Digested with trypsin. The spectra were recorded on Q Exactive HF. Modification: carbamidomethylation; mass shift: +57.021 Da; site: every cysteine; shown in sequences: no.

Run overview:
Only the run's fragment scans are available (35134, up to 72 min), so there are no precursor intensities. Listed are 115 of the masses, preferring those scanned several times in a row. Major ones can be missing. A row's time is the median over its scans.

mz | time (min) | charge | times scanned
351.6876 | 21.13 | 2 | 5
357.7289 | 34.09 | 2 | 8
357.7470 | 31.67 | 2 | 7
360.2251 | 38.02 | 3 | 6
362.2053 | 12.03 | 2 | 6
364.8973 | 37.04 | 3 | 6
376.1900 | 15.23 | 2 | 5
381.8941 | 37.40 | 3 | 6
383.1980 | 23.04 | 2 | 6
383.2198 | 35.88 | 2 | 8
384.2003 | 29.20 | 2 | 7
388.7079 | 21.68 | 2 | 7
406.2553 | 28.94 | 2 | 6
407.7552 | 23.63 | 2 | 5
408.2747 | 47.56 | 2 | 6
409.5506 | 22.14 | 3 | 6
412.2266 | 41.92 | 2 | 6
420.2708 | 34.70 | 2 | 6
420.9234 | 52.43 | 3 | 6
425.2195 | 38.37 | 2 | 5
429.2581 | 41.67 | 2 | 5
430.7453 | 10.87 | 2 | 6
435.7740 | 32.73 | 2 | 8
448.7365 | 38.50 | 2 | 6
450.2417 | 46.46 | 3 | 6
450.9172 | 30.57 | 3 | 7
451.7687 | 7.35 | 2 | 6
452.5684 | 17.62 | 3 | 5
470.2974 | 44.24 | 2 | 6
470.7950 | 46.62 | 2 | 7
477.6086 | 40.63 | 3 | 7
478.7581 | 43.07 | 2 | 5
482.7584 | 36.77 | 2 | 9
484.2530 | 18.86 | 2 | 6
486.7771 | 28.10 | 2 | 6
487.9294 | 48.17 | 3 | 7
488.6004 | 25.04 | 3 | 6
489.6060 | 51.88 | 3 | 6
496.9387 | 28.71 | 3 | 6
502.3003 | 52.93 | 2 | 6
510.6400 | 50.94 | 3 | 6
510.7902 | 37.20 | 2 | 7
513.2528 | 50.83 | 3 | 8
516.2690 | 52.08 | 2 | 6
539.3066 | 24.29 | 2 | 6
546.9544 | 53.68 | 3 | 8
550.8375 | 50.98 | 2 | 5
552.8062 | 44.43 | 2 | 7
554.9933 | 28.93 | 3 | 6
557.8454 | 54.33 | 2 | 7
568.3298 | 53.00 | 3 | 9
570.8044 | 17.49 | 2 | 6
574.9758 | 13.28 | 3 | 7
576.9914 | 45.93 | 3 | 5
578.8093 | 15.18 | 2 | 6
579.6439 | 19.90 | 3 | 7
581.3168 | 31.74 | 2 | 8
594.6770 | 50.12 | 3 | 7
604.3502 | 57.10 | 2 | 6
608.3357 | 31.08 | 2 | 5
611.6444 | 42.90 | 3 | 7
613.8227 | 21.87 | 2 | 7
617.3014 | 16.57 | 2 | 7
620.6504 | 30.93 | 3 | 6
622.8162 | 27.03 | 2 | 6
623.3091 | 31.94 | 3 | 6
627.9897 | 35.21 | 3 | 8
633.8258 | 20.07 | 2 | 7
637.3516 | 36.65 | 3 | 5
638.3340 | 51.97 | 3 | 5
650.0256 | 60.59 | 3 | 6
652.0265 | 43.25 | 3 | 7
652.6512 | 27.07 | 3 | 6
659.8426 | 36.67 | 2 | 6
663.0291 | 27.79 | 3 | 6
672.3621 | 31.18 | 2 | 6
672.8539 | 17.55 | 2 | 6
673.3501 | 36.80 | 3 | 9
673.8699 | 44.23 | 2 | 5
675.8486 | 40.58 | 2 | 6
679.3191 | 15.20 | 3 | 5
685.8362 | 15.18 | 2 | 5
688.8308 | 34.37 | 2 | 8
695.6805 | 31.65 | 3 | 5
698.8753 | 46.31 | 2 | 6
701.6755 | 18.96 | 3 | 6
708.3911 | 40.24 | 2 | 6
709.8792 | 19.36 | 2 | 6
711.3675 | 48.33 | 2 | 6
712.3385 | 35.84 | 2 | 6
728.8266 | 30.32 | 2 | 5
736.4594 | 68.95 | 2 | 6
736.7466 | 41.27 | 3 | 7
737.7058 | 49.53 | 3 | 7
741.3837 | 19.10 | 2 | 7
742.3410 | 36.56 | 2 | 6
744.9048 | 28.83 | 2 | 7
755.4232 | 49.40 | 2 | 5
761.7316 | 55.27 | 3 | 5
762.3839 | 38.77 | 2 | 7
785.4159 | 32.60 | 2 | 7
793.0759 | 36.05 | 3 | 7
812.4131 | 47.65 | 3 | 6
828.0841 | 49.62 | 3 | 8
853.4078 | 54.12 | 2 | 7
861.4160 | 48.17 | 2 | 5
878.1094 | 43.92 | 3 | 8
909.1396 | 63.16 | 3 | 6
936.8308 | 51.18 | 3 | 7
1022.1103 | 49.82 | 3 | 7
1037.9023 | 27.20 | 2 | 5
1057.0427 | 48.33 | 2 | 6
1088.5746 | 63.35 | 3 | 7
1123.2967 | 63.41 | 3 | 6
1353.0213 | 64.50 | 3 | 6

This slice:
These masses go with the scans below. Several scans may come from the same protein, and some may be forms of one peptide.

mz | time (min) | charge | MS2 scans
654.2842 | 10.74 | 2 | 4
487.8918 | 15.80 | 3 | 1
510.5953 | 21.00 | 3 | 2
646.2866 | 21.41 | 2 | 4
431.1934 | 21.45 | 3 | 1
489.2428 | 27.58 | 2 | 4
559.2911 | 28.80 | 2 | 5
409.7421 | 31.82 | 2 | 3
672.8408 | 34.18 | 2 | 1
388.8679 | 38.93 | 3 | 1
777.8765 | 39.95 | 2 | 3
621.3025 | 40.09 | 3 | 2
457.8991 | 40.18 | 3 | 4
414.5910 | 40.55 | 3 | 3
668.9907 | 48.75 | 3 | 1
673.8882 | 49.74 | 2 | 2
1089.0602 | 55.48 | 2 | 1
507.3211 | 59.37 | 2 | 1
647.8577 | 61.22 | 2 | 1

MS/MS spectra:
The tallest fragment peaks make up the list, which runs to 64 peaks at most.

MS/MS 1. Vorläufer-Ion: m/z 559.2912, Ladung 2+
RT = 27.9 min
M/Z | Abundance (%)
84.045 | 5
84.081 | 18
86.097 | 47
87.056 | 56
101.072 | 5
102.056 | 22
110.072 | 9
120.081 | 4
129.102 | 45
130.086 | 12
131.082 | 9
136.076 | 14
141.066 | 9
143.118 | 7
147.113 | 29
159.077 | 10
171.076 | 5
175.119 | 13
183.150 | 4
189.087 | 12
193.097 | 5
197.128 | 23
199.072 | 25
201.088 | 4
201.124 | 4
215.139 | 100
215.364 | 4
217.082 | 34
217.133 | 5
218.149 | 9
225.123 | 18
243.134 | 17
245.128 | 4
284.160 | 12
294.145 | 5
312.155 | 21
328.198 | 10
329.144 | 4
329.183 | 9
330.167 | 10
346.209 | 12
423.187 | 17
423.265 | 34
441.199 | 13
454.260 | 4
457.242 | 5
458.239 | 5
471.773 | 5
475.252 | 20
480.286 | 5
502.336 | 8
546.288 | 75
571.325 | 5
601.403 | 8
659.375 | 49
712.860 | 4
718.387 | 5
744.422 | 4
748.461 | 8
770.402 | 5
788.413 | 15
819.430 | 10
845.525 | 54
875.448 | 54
Top hit: ELSEIAEQAK
Confidence: 99%
Annotation: y1 147.113 | y2 218.149 | y3 346.209 | y4 475.252 | y5 546.288 | y6 659.375 | y7 788.413 | y8 875.448 | b2 243.134 | b3 330.167 | y1-H2O 129.102 | y1-NH3 130.086 | y2-NH3 201.124 | y3-H2O 328.198 | y3-NH3 329.183 | y4-H2O 457.242 | y7-H2O 770.402 | b2-H2O 225.123 | b3-H2O 312.155 | b4-H2O 441.199 | a1 102.056 | a2 215.139 | int. SE-CO 189.087 | int. SE-H2O 199.072 | int. AE 201.088 | int. SE 217.082 | int. AEQ 329.144 | imm(E-H2O) 84.045 | imm(K-NH3) 84.081 | imm(L/I) 86.097 | imm(Q) 101.072

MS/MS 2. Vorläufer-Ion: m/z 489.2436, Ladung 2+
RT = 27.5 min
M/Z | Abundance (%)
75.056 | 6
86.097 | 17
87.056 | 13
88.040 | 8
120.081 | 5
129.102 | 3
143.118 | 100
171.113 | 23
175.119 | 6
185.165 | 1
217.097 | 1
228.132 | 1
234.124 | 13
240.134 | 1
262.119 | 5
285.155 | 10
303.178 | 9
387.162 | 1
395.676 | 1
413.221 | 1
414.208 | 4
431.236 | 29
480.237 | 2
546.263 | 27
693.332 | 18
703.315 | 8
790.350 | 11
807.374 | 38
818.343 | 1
Top hit: LGNFNGAER
Confidence: 95%
Annotation: y1 175.119 | y6 693.332 | y7 807.374 | b2 171.113 | b3 285.155 | b5 546.263 | y7-NH3 790.350 | y7-NH3²⁺ 395.676 | b4-H2O 414.208 | a2 143.118 | parent-H2O²⁺ 480.237 | int. NF-CO 234.124 | int. NF 262.119 | imm(L/I) 86.097 | imm(N) 87.056 | imm(F) 120.081

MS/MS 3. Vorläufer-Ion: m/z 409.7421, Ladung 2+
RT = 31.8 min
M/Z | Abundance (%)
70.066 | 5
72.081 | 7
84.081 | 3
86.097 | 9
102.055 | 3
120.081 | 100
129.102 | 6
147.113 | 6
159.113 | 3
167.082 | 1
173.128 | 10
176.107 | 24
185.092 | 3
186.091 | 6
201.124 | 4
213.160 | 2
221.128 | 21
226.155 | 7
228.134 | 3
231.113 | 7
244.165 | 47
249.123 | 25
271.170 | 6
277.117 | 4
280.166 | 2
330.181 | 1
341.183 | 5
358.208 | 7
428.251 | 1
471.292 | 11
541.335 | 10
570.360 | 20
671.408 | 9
Top hit: FTVLNPK
Confidence: 99%
Annotation: y1 147.113 | y2 244.165 | y3 358.208 | y4 471.292 | y5 570.360 | y6 671.408 | b2 249.123 | y1-H2O 129.102 | y2-H2O 226.155 | y3-NH3 341.183 | b2-H2O 231.113 | b3-H2O 330.181 | a2 221.128 | int. TV-CO 173.128 | int. TV 201.124 | int. VL 213.160 | int. LN 228.134 | int. TVLN 428.251 | imm(P) 70.066 | imm(V) 72.081 | imm(K-NH3) 84.081 | imm(L/I) 86.097 | imm(F) 120.081

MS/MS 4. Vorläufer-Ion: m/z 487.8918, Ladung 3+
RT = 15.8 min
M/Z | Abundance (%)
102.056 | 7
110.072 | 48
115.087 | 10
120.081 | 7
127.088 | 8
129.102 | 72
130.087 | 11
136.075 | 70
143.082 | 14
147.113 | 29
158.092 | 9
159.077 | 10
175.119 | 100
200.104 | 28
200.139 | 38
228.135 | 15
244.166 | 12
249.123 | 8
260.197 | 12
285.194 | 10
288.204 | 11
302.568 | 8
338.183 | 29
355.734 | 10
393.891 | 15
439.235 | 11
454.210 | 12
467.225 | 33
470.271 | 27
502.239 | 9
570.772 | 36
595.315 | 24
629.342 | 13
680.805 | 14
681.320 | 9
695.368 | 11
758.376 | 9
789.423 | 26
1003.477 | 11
Top hit: TGYHNMYKEYR
Confidence: 99%
Annotation: y1 175.119 | y2 338.183 | y3 467.225 | y4 595.315 | y5 758.376 | y7 1003.477 | y7²⁺ 502.239 | y8²⁺ 570.772 | y10²⁺ 680.805 | y10³⁺ 454.210 | b2 159.077 | y1-NH3 158.092 | imm(E) 102.056 | imm(H) 110.072 | imm(Y) 136.075

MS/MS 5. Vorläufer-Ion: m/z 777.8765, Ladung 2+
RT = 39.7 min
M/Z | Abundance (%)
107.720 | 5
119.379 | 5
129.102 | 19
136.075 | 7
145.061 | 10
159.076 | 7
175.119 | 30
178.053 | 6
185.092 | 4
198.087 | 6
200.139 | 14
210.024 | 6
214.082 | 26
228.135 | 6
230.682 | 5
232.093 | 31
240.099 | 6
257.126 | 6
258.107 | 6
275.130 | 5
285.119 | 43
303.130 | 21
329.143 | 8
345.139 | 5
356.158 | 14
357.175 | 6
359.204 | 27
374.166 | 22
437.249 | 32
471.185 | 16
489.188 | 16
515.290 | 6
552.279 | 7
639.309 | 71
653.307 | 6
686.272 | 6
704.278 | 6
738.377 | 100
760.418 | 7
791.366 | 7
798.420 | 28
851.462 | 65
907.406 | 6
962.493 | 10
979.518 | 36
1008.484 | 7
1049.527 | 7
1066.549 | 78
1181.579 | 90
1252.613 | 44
Top hit: unidentified

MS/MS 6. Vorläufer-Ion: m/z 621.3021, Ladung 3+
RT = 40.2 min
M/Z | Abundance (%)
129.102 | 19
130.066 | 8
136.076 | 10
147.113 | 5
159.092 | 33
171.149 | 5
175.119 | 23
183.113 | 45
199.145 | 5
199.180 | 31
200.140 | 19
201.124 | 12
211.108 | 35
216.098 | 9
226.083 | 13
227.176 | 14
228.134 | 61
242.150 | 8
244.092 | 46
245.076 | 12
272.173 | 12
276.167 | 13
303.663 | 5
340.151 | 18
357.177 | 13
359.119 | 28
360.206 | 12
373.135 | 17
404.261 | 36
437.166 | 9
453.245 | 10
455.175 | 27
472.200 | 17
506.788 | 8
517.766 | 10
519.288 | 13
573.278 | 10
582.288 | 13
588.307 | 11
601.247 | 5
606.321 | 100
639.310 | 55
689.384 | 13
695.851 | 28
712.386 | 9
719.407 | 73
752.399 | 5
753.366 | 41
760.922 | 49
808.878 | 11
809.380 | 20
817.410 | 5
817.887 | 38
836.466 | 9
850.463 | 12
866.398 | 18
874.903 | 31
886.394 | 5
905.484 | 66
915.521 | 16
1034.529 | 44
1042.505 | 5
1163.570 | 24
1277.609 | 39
Top hit: LNEDINEEWISDKTR
Confidence: 99%
Annotation: y1 175.119 | y2 276.167 | y3 404.261 | y4 519.288 | y5 606.321 | y5²⁺ 303.663 | y6 719.407 | y6²⁺ 360.206 | y7 905.484 | y7²⁺ 453.245 | y8 1034.529 | y8²⁺ 517.766 | y9 1163.570 | y9²⁺ 582.288 | y10 1277.609 | y10²⁺ 639.310 | y11²⁺ 695.851 | y12²⁺ 753.366 | y13²⁺ 817.887 | y14²⁺ 874.903 | b2 228.134 | b3 357.177 | b4 472.200 | y5-H2O 588.307 | y9-H2O²⁺ 573.278 | y13-H2O²⁺ 808.878 | y13-NH3²⁺ 809.380 | y14-NH3²⁺ 866.398 | b2-NH3 211.108 | b3-NH3 340.151 | b4-NH3 455.175 | a2 200.140 | int. IS-H2O 183.113 | int. IS 201.124 | int. NE-CO 216.098 | int. NE-H2O 226.083 | int. NE 244.092 | int. ED 245.076 | int. NED 359.119 | int. NEE 373.135 | imm(W) 159.092

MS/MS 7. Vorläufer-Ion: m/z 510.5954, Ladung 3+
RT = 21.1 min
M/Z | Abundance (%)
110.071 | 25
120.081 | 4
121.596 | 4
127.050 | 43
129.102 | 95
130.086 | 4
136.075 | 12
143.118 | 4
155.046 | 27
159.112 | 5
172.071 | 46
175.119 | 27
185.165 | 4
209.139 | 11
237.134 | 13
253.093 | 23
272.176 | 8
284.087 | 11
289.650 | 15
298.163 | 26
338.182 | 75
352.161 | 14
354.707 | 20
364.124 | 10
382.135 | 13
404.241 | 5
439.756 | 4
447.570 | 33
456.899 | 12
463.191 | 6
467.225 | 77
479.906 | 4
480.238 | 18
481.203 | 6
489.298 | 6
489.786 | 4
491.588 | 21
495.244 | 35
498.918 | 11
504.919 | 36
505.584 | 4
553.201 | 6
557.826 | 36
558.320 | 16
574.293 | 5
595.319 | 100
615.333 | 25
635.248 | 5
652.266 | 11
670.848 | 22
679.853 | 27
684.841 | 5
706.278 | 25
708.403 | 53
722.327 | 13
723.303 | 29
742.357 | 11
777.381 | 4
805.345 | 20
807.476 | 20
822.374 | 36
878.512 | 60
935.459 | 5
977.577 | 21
Top hit: GNEDHVAIIKDYR
Confidence: 99%
Annotation: y1 175.119 | y2 338.182 | y6 807.476 | y6²⁺ 404.241 | y7 878.512 | y7²⁺ 439.756 | y8 977.577 | y8²⁺ 489.298 | y9²⁺ 557.826 | y10²⁺ 615.333 | y11²⁺ 679.853 | y12³⁺ 491.588 | b2 172.071 | b5 553.201 | b6 652.266 | b7 723.303 | y11-H2O²⁺ 670.848 | b2-NH3 155.046 | b3-NH3 284.087 | b6-NH3 635.248 | b7-NH3 706.278 | parent-NH3³⁺ 504.919 | int. HV-CO 209.139 | int. HV 237.134 | int. DH 253.093 | int. DHV 352.161 | int. EDH-H2O 364.124 | int. EDH 382.135 | int. EDHV 481.203 | imm(H) 110.071 | imm(Y) 136.075

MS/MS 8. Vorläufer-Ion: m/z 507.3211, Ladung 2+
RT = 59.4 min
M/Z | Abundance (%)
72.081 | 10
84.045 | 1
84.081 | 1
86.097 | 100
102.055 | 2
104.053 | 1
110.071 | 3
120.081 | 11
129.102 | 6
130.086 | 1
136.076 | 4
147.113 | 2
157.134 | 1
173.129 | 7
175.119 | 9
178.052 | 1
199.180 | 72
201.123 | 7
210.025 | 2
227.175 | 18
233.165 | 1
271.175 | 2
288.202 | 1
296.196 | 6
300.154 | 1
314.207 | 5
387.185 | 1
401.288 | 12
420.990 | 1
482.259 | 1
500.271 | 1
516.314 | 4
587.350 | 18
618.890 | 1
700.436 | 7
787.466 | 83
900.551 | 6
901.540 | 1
Top hit: LISIADLIR
Confidence: 99%
Annotation: y1 175.119 | y2 288.202 | y3 401.288 | y4 516.314 | y5 587.350 | y6 700.436 | y7 787.466 | y8 900.551 | b2 227.175 | b3 314.207 | y2-NH3 271.175 | b3-H2O 296.196 | a2 199.180 | int. IS-CO 173.129 | int. IS 201.123 | int. IAD 300.154 | int. SIAD 387.185 | imm(L/I) 86.097

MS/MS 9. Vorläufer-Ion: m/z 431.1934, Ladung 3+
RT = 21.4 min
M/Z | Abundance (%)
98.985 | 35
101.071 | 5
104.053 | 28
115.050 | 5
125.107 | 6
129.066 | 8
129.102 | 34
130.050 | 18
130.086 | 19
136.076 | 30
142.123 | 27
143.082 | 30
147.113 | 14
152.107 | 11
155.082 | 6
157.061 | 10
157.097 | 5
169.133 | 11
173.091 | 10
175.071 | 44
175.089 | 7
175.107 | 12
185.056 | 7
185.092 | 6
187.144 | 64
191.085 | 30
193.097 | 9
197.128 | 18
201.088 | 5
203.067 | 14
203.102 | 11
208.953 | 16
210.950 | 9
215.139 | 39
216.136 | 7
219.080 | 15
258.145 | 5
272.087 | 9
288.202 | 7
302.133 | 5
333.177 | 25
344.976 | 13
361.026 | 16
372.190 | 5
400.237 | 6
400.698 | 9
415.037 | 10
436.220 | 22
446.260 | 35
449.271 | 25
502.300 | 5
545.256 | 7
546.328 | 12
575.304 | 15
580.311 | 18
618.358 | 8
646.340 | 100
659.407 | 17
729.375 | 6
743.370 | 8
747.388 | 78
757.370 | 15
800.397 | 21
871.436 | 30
Top hit: DSSMAGYMSSKK
Confidence: 99%
Annotation: y1 147.113 | y4 449.271 | y5 580.311 | y6 743.370 | y6²⁺ 372.190 | y7 800.397 | y7²⁺ 400.698 | y8 871.436 | y8²⁺ 436.220 | y10²⁺ 545.256 | b2 203.067 | y1-H2O 129.102 | y1-NH3 130.086 | y4-H2O²⁺ 216.136 | b2-H2O 185.056 | b3-H2O 272.087 | a2 175.071 | imm(M) 104.053 | imm(Y) 136.076

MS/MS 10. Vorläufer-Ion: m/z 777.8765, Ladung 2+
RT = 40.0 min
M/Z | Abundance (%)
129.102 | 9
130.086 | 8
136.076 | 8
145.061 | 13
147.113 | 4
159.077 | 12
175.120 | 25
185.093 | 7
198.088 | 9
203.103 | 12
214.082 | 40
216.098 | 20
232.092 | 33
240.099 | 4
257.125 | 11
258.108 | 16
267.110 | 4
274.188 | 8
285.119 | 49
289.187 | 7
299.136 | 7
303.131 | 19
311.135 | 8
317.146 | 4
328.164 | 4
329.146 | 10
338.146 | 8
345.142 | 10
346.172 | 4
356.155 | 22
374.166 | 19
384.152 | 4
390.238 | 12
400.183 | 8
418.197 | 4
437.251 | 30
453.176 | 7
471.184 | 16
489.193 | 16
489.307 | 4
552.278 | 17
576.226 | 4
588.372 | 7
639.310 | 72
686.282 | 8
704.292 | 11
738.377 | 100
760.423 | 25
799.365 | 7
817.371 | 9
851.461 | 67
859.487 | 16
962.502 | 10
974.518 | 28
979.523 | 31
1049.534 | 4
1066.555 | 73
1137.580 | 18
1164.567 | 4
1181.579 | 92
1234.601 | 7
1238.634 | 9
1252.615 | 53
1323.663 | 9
Top hit: unidentified

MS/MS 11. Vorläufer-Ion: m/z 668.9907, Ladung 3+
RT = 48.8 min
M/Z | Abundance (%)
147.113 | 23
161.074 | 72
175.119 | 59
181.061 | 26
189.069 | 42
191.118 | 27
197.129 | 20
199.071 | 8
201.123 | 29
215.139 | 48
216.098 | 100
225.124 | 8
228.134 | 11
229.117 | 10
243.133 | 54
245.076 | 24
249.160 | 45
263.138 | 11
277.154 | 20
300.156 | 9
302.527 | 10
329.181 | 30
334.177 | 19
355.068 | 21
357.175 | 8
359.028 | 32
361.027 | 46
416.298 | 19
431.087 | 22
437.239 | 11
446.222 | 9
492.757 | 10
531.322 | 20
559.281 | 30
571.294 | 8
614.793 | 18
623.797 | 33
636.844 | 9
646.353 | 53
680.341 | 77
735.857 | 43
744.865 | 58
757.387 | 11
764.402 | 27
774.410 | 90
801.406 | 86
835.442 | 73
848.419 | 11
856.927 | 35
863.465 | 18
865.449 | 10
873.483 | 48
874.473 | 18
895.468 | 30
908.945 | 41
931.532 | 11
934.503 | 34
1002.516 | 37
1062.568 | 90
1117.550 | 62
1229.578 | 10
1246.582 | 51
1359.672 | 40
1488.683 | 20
Top hit: GMSQLELEDQ(deam)VQDDLKR
Confidence: 98%
Annotation: y1 175.119 | y3 416.298 | y4 531.322 | y5 646.353 | y6 774.410 | y7 873.483 | y7²⁺ 437.239 | y8 1002.516 | y9 1117.550 | y9²⁺ 559.281 | y10 1246.582 | y10²⁺ 623.797 | y11 1359.672 | y11²⁺ 680.341 | y12²⁺ 744.865 | y13²⁺ 801.406 | y15²⁺ 908.945 | b2 189.069 | y6-NH3 757.387 | y8-H2O²⁺ 492.757 | y10-NH3 1229.578 | y10-H2O²⁺ 614.793 | y12-H2O²⁺ 735.857 | y14-NH3²⁺ 856.927 | a2 161.074 | int. Q(deam)V-CO 201.123 | int. LE-CO 215.139 | int. SQ 216.098 | int. LE-H2O 225.124 | int. VQ 228.134 | int. Q(deam)V 229.117 | int. LE 243.133 | int. ED 245.076 | int. SQL 329.181 | int. Q(deam)VQ 357.175

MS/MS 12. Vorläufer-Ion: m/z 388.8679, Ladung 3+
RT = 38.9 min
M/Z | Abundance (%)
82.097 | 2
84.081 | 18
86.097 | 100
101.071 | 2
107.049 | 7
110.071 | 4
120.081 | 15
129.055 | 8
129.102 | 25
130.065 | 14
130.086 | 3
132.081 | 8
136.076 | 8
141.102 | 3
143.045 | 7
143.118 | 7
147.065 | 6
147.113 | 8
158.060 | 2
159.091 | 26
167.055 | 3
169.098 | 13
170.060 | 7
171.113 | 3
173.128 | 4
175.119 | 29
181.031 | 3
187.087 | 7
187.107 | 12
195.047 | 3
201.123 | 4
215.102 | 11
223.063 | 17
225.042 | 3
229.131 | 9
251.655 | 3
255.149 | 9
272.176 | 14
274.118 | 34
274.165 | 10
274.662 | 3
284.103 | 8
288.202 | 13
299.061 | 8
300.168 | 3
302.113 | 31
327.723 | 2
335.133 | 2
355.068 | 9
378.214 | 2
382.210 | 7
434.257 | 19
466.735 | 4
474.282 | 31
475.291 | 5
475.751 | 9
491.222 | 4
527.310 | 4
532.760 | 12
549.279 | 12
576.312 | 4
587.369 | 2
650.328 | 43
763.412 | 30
Top hit: VDWLTDKMR as its M+1 isotope
Confidence: 99%
Annotation: y1 175.119 | y3 434.257 | y4 549.279 | y5 650.328 | y6 763.412 | y6²⁺ 382.210 | y8²⁺ 532.760 | b2 215.102 | y7-NH3²⁺ 466.735 | a2 187.107 | int. WL-CO 272.176 | int. DW-CO 274.118 | int. WL 300.168 | int. DW 302.113 | imm(K-NH3) 84.081 | imm(L/I) 86.097 | imm(W) 159.091

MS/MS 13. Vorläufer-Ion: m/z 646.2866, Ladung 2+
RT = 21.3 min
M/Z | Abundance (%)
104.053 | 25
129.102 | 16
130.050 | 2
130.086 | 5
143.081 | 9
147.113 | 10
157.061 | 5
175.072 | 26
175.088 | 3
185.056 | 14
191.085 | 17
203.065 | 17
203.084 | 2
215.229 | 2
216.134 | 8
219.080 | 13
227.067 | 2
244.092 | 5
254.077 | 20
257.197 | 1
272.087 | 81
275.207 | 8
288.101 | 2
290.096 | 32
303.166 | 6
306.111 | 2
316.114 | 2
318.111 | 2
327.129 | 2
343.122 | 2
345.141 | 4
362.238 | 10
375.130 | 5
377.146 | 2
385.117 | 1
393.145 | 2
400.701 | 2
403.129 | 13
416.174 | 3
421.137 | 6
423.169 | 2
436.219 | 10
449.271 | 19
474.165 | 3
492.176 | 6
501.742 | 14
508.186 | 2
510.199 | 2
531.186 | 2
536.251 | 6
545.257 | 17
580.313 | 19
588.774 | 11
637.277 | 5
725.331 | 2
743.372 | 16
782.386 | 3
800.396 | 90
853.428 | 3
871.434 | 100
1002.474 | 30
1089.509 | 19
The same neutral mass as scan 9, in a different charge state and at about the same time. Recurring here: that scan's y4, y5, y6, y7, y7²⁺, y8, y8²⁺ and y10²⁺.
Top hit: DSSMAGYMSSKK
Confidence: 99%
Annotation: y1 147.113 | y2 275.207 | y3 362.238 | y4 449.271 | y5 580.313 | y6 743.372 | y7 800.396 | y7²⁺ 400.701 | y8 871.434 | y8²⁺ 436.219 | y9 1002.474 | y9²⁺ 501.742 | y10 1089.509 | y10²⁺ 545.257 | y11²⁺ 588.774 | b2 203.065 | b3 290.096 | b4 421.137 | b5 492.176 | y1-H2O 129.102 | y1-NH3 130.086 | y2-H2O 257.197 | y7-H2O 782.386 | y8-H2O 853.428 | y10-H2O²⁺ 536.251 | b2-H2O 185.056 | b3-H2O 272.087 | b4-H2O 403.129 | b5-H2O 474.165 | b6-H2O 531.186 | a2 175.072 | a4 393.145 | parent-H2O²⁺ 637.277 | int. MA-CO 175.088 | int. SM-CO 191.085 | int. MA 203.084 | int. SK 216.134 | int. SM 219.080 | int. SSM-H2O 288.101 | int. SSK 303.166 | int. SSM 306.111 | int. SSMA 377.146 | int. MAGY 423.169 | imm(M) 104.053

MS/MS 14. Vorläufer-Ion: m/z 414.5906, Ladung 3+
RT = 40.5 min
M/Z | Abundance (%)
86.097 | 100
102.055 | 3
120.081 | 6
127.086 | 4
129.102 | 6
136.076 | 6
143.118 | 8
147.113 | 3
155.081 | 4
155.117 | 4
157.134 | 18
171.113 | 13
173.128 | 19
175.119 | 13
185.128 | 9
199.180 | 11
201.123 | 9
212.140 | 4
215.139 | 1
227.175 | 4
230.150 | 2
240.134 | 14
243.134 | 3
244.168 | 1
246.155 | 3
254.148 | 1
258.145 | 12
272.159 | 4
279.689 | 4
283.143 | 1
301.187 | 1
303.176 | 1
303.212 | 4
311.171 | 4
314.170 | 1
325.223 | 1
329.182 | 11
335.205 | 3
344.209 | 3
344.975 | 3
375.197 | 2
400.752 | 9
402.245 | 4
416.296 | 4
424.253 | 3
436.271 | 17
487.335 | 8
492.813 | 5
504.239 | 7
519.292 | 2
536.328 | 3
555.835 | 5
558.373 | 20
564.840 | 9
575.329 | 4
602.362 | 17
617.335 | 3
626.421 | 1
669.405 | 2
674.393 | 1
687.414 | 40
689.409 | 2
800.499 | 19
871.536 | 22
Top hit: LGSIAIQ(deam)AALKR
Confidence: 99%
Annotation: y1 175.119 | y2 303.212 | y3 416.296 | y4 487.335 | y4²⁺ 244.168 | y5 558.373 | y5²⁺ 279.689 | y6 687.414 | y6²⁺ 344.209 | y7 800.499 | y7²⁺ 400.752 | y8 871.536 | y8²⁺ 436.271 | y9²⁺ 492.813 | y10²⁺ 536.328 | y11²⁺ 564.840 | b2 171.113 | b3 258.145 | y11-H2O²⁺ 555.835 | b3-H2O 240.134 | b5-H2O 424.253 | a2 143.118 | a3 230.150 | int. IA-CO 157.134 | int. SI-CO 173.128 | int. IA 185.128 | int. SI 201.123 | int. IQ(deam)-CO 215.139 | int. IQ(deam) 243.134 | int. SIA-H2O 254.148 | int. SIA 272.159 | int. AIQ(deam) 314.170 | int. GSIA 329.182 | imm(L/I) 86.097

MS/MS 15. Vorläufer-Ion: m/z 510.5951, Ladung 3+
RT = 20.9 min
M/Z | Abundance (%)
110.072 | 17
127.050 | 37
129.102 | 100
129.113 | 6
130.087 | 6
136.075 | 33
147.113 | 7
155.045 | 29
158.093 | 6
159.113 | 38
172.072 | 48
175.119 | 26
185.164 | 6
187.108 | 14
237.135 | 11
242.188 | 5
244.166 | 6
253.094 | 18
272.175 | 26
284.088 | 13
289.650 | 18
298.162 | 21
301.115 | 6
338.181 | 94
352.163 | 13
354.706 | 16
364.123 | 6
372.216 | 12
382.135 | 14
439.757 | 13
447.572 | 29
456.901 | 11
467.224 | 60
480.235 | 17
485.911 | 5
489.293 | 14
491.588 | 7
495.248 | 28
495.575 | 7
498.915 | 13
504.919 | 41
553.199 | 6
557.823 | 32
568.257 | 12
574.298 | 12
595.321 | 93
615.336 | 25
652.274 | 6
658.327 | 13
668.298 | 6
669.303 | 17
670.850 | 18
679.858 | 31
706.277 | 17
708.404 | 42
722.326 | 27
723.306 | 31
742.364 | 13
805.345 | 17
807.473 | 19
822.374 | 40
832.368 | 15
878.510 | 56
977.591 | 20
Same precursor as scan 7 and at about the same time. Recurring here: scan 7's y6, y7, y7²⁺, y8²⁺, y9²⁺, y10²⁺, y11²⁺ and y12³⁺.
Top hit: GNEDHVAIIKDYR
Confidence: 99%
Annotation: y1 175.119 | y2 338.181 | y6 807.473 | y7 878.510 | y7²⁺ 439.757 | y8²⁺ 489.293 | y9²⁺ 557.823 | y10²⁺ 615.336 | y11²⁺ 679.858 | y12³⁺ 491.588 | b2 172.072 | b3 301.115 | b5 553.199 | b6 652.274 | b7 723.306 | y1-NH3 158.093 | y11-H2O²⁺ 670.850 | b2-NH3 155.045 | b3-NH3 284.088 | b7-NH3 706.277 | parent-NH3³⁺ 504.919 | int. HV 237.135 | int. IK 242.188 | int. DH 253.094 | int. DHV 352.163 | int. EDH-H2O 364.123 | int. EDH 382.135 | imm(H) 110.072 | imm(R) 129.113 | imm(Y) 136.075

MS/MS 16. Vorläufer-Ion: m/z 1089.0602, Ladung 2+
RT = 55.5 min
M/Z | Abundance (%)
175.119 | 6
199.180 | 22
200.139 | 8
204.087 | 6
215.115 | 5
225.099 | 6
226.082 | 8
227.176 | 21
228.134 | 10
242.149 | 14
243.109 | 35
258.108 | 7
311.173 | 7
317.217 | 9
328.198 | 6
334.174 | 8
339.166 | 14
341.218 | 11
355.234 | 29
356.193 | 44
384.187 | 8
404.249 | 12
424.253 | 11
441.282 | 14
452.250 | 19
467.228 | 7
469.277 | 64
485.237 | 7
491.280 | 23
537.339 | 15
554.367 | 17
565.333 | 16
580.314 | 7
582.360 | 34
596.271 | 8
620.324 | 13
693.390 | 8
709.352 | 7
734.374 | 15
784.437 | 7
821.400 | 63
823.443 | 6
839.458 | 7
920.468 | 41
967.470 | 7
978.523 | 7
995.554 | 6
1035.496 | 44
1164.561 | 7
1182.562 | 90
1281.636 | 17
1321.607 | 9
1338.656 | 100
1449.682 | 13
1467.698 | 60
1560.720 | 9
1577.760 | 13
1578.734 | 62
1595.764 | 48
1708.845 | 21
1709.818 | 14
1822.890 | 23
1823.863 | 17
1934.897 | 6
Top hit: unidentified

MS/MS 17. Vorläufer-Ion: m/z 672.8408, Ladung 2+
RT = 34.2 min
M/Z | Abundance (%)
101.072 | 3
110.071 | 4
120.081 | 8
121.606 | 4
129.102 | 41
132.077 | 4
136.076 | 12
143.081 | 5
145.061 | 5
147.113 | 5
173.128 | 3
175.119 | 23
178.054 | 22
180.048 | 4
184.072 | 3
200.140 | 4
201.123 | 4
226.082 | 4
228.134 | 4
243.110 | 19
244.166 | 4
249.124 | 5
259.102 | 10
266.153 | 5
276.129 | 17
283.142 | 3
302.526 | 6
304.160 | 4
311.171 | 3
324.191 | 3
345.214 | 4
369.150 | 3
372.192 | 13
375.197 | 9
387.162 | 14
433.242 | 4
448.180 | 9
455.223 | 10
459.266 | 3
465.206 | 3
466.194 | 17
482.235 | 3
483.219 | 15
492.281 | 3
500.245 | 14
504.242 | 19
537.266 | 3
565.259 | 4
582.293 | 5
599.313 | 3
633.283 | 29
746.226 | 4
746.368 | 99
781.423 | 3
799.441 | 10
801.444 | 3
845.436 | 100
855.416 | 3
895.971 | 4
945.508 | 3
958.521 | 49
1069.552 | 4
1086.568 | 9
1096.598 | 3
Top hit: unknown

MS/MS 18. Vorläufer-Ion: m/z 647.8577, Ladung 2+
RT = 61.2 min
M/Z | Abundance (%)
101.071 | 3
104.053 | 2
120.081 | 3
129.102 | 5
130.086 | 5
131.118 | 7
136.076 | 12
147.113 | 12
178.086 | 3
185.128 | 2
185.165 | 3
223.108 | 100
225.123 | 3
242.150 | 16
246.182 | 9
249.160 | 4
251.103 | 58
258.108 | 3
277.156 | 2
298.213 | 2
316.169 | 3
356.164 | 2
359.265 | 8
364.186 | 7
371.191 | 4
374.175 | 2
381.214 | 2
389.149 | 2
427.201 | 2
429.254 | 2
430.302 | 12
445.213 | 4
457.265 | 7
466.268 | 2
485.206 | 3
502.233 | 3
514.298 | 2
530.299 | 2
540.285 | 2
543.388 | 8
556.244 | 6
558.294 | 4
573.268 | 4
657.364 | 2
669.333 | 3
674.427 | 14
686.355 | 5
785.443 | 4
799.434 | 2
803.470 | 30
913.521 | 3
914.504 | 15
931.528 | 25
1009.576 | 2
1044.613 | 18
Top hit: no reliable match

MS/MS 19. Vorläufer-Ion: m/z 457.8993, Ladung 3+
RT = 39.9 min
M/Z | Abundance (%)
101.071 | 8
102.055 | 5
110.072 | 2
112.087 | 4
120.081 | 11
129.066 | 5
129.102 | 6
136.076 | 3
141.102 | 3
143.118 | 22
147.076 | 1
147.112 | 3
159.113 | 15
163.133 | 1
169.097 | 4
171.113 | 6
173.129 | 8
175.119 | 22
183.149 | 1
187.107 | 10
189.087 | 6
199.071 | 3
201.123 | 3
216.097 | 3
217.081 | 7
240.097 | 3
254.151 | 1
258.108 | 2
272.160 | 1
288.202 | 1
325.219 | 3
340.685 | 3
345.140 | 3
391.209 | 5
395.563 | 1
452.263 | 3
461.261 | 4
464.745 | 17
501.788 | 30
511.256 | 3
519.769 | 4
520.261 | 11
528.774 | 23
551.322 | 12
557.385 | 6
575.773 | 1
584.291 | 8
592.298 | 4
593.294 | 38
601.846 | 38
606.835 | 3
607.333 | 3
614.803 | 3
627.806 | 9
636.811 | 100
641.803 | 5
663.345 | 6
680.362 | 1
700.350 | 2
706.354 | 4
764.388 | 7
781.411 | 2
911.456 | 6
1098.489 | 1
Top hit: VSEQFTAMFRR
Confidence: 99%
Annotation: y1 175.119 | y5 680.362 | y5²⁺ 340.685 | y6 781.411 | y6²⁺ 391.209 | y7²⁺ 464.745 | y8²⁺ 528.774 | y9²⁺ 593.294 | y10²⁺ 636.811 | b2 187.107 | y3-NH3 461.261 | y4-NH3 592.298 | y5-NH3 663.345 | y6-NH3 764.388 | y7-NH3 911.456 | y8-H2O²⁺ 519.769 | y8-NH3²⁺ 520.261 | y9-H2O²⁺ 584.291 | y10-H2O²⁺ 627.806 | b2-H2O 169.097 | a2 159.113 | int. SE-CO 189.087 | int. SE-H2O 199.071 | int. SE 217.081 | int. EQ-H2O 240.097 | int. EQ 258.108 | int. SEQ 345.140 | imm(Q) 101.071 | imm(E) 102.055 | imm(R-NH3) 112.087 | imm(F) 120.081

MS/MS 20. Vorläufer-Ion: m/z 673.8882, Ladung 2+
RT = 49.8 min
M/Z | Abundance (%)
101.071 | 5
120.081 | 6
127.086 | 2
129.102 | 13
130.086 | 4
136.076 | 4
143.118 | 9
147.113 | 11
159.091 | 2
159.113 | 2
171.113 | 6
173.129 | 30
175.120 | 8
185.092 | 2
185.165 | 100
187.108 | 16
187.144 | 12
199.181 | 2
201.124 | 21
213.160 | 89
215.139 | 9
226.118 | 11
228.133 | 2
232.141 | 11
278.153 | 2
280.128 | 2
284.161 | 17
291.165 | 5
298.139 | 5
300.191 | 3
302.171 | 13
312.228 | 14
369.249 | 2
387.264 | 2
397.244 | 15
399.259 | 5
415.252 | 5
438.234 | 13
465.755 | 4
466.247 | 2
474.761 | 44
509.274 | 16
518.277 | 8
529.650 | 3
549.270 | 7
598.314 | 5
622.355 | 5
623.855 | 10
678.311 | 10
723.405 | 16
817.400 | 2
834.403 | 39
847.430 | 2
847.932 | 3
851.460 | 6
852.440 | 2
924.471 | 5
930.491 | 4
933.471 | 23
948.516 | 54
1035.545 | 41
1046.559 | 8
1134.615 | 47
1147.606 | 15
Top hit: VIVSPQTLAFGSK
Confidence: 99%
Annotation: y1 147.113 | y3 291.165 | y4 438.234 | y5 509.274 | y6 622.355 | y7 723.405 | y8 851.460 | y9 948.516 | y9²⁺ 474.761 | y10 1035.545 | y10²⁺ 518.277 | y11 1134.615 | b2 213.160 | b3 312.228 | b4 399.259 | y1-H2O 129.102 | y1-NH3 130.086 | y9-H2O²⁺ 465.755 | y9-NH3²⁺ 466.247 | a2 185.165 | int. VS-CO 159.113 | int. SP 185.092 | int. VS 187.108 | int. TL-CO 187.144 | int. TL 215.139 | int. PQ 226.118 | int. VSP 284.161 | int. IVS 300.191 | int. IVSP 397.244 | imm(Q) 101.071 | imm(F) 120.081

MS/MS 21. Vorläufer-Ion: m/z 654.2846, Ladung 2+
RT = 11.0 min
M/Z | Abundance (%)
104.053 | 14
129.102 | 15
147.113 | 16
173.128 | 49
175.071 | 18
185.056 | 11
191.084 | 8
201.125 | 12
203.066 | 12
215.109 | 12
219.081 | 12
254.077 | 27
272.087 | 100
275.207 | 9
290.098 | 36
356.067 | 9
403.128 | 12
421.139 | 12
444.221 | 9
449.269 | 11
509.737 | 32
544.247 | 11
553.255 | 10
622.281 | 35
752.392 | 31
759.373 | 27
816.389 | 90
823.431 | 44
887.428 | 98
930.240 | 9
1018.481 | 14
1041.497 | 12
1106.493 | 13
Against scan 13, the neutral mass is about 16.00 Da heavier. Recurring here: scan 13's b2, b3, b4, y1, y2 and y4. Moved by the same mass, divided by the ion's charge: that scan's y6 to 759.373, y7 to 816.389, y8 to 887.428, y8²⁺ to 444.221, y9 to 1018.481.
Top hit: DSSMAGYM(ox)SSKK
Confidence: 99%
Annotation: y1 147.113 | y2 275.207 | y4 449.269 | y6 759.373 | y7 816.389 | y8 887.428 | y8²⁺ 444.221 | y9 1018.481 | y9²⁺ 509.737 | y10²⁺ 553.255 | b2 203.066 | b3 290.098 | b4 421.139 | y1-H2O 129.102 | y7-CH4SO 752.392 | y8-CH4SO 823.431 | y10-CH4SO 1041.497 | y10-H2O²⁺ 544.247 | b2-H2O 185.056 | b3-H2O 272.087 | b4-H2O 403.128 | a2 175.071 | parent-CH4SO²⁺ 622.281 | int. SM-CO 191.084 | int. SM 219.081 | imm(M) 104.053

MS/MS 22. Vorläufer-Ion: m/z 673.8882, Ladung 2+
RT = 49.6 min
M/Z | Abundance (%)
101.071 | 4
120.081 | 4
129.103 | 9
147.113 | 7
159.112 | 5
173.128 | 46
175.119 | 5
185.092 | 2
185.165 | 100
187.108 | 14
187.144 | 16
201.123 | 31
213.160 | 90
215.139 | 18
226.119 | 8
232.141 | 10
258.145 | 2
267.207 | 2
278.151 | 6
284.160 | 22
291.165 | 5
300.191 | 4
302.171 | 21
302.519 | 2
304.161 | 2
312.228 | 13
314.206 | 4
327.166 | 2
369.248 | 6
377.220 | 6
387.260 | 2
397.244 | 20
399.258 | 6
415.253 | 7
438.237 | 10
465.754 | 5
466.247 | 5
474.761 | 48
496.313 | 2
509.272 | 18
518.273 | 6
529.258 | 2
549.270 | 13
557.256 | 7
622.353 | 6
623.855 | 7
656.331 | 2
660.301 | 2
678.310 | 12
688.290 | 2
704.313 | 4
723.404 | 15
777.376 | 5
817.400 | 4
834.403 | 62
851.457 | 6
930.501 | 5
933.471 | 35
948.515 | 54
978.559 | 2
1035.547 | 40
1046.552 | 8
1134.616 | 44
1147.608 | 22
Same precursor as scan 20 and at about the same time. Shared peaks include scan 20's y6, y7, y8, y9, y9²⁺, y10, y10²⁺ and y11.
Top hit: VIVSPQTLAFGSK
Confidence: 99%
Annotation: y1 147.113 | y3 291.165 | y4 438.237 | y5 509.272 | y6 622.353 | y7 723.404 | y8 851.457 | y9 948.515 | y9²⁺ 474.761 | y10 1035.547 | y10²⁺ 518.273 | y11 1134.616 | b2 213.160 | b3 312.228 | b4 399.258 | b5 496.313 | y1-H2O 129.103 | y9-H2O 930.501 | y9-H2O²⁺ 465.754 | y9-NH3²⁺ 466.247 | a2 185.165 | int. VS-CO 159.112 | int. SP 185.092 | int. VS 187.108 | int. TL-CO 187.144 | int. TL 215.139 | int. PQ 226.119 | int. VSP 284.160 | int. IVS 300.191 | int. PQT 327.166 | int. IVSP 397.244 | imm(Q) 101.071 | imm(F) 120.081

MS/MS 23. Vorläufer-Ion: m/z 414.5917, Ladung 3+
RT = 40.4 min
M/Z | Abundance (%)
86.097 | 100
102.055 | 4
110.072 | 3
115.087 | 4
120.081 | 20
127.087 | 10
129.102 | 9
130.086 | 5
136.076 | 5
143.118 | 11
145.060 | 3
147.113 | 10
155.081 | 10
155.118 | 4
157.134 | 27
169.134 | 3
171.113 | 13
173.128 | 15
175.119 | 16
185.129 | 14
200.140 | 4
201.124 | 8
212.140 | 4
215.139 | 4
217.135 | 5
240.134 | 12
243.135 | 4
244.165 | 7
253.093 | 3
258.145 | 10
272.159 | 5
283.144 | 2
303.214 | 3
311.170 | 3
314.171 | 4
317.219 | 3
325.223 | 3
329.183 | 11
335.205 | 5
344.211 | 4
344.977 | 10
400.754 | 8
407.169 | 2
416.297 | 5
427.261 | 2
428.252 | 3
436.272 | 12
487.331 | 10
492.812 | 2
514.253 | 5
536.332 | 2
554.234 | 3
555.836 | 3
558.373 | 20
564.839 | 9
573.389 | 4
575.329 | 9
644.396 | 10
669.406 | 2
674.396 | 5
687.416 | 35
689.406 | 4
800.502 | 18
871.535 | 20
Same precursor as scan 14 and at about the same time. Shared peaks include scan 14's y6²⁺, y7, y7²⁺, y8, y8²⁺, y9²⁺, y10²⁺ and y11²⁺.
Top hit: LGSIAIQ(deam)AALKR
Confidence: 99%
Annotation: y1 175.119 | y2 303.214 | y3 416.297 | y4 487.331 | y5 558.373 | y6 687.416 | y6²⁺ 344.211 | y7 800.502 | y7²⁺ 400.754 | y8 871.535 | y8²⁺ 436.272 | y9²⁺ 492.812 | y10²⁺ 536.332 | y11²⁺ 564.839 | b2 171.113 | b3 258.145 | y3-NH3²⁺ 200.140 | y11-H2O²⁺ 555.836 | b3-H2O 240.134 | a2 143.118 | int. GS 145.060 | int. IA-CO 157.134 | int. SI-CO 173.128 | int. IA 185.129 | int. SI 201.124 | int. IQ(deam)-CO 215.139 | int. IQ(deam) 243.135 | int. SIA 272.159 | int. AIQ(deam) 314.171 | int. GSIA 329.183 | imm(L/I) 86.097

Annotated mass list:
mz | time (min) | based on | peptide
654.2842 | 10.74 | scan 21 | DSSMAGYM(ox)SSKK
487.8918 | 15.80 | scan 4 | TGYHNMYKEYR
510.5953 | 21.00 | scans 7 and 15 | GNEDHVAIIKDYR
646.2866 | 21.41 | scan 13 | DSSMAGYMSSKK
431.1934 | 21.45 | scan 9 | DSSMAGYMSSKK
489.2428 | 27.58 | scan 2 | LGNFNGAER
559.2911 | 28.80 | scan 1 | ELSEIAEQAK
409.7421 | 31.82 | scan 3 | FTVLNPK
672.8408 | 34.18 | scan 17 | unknown
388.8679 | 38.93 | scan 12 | VDWLTDKMR as its M+1 isotope
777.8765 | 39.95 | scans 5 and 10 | unknown
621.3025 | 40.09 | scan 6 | LNEDINEEWISDKTR
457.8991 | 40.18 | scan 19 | VSEQFTAMFRR
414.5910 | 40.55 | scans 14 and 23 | LGSIAIQ(deam)AALKR
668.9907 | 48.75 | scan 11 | GMSQLELEDQ(deam)VQDDLKR
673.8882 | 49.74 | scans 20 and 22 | VIVSPQTLAFGSK
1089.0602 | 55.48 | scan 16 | unknown
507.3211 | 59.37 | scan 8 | LISIADLIR
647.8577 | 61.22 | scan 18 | unknown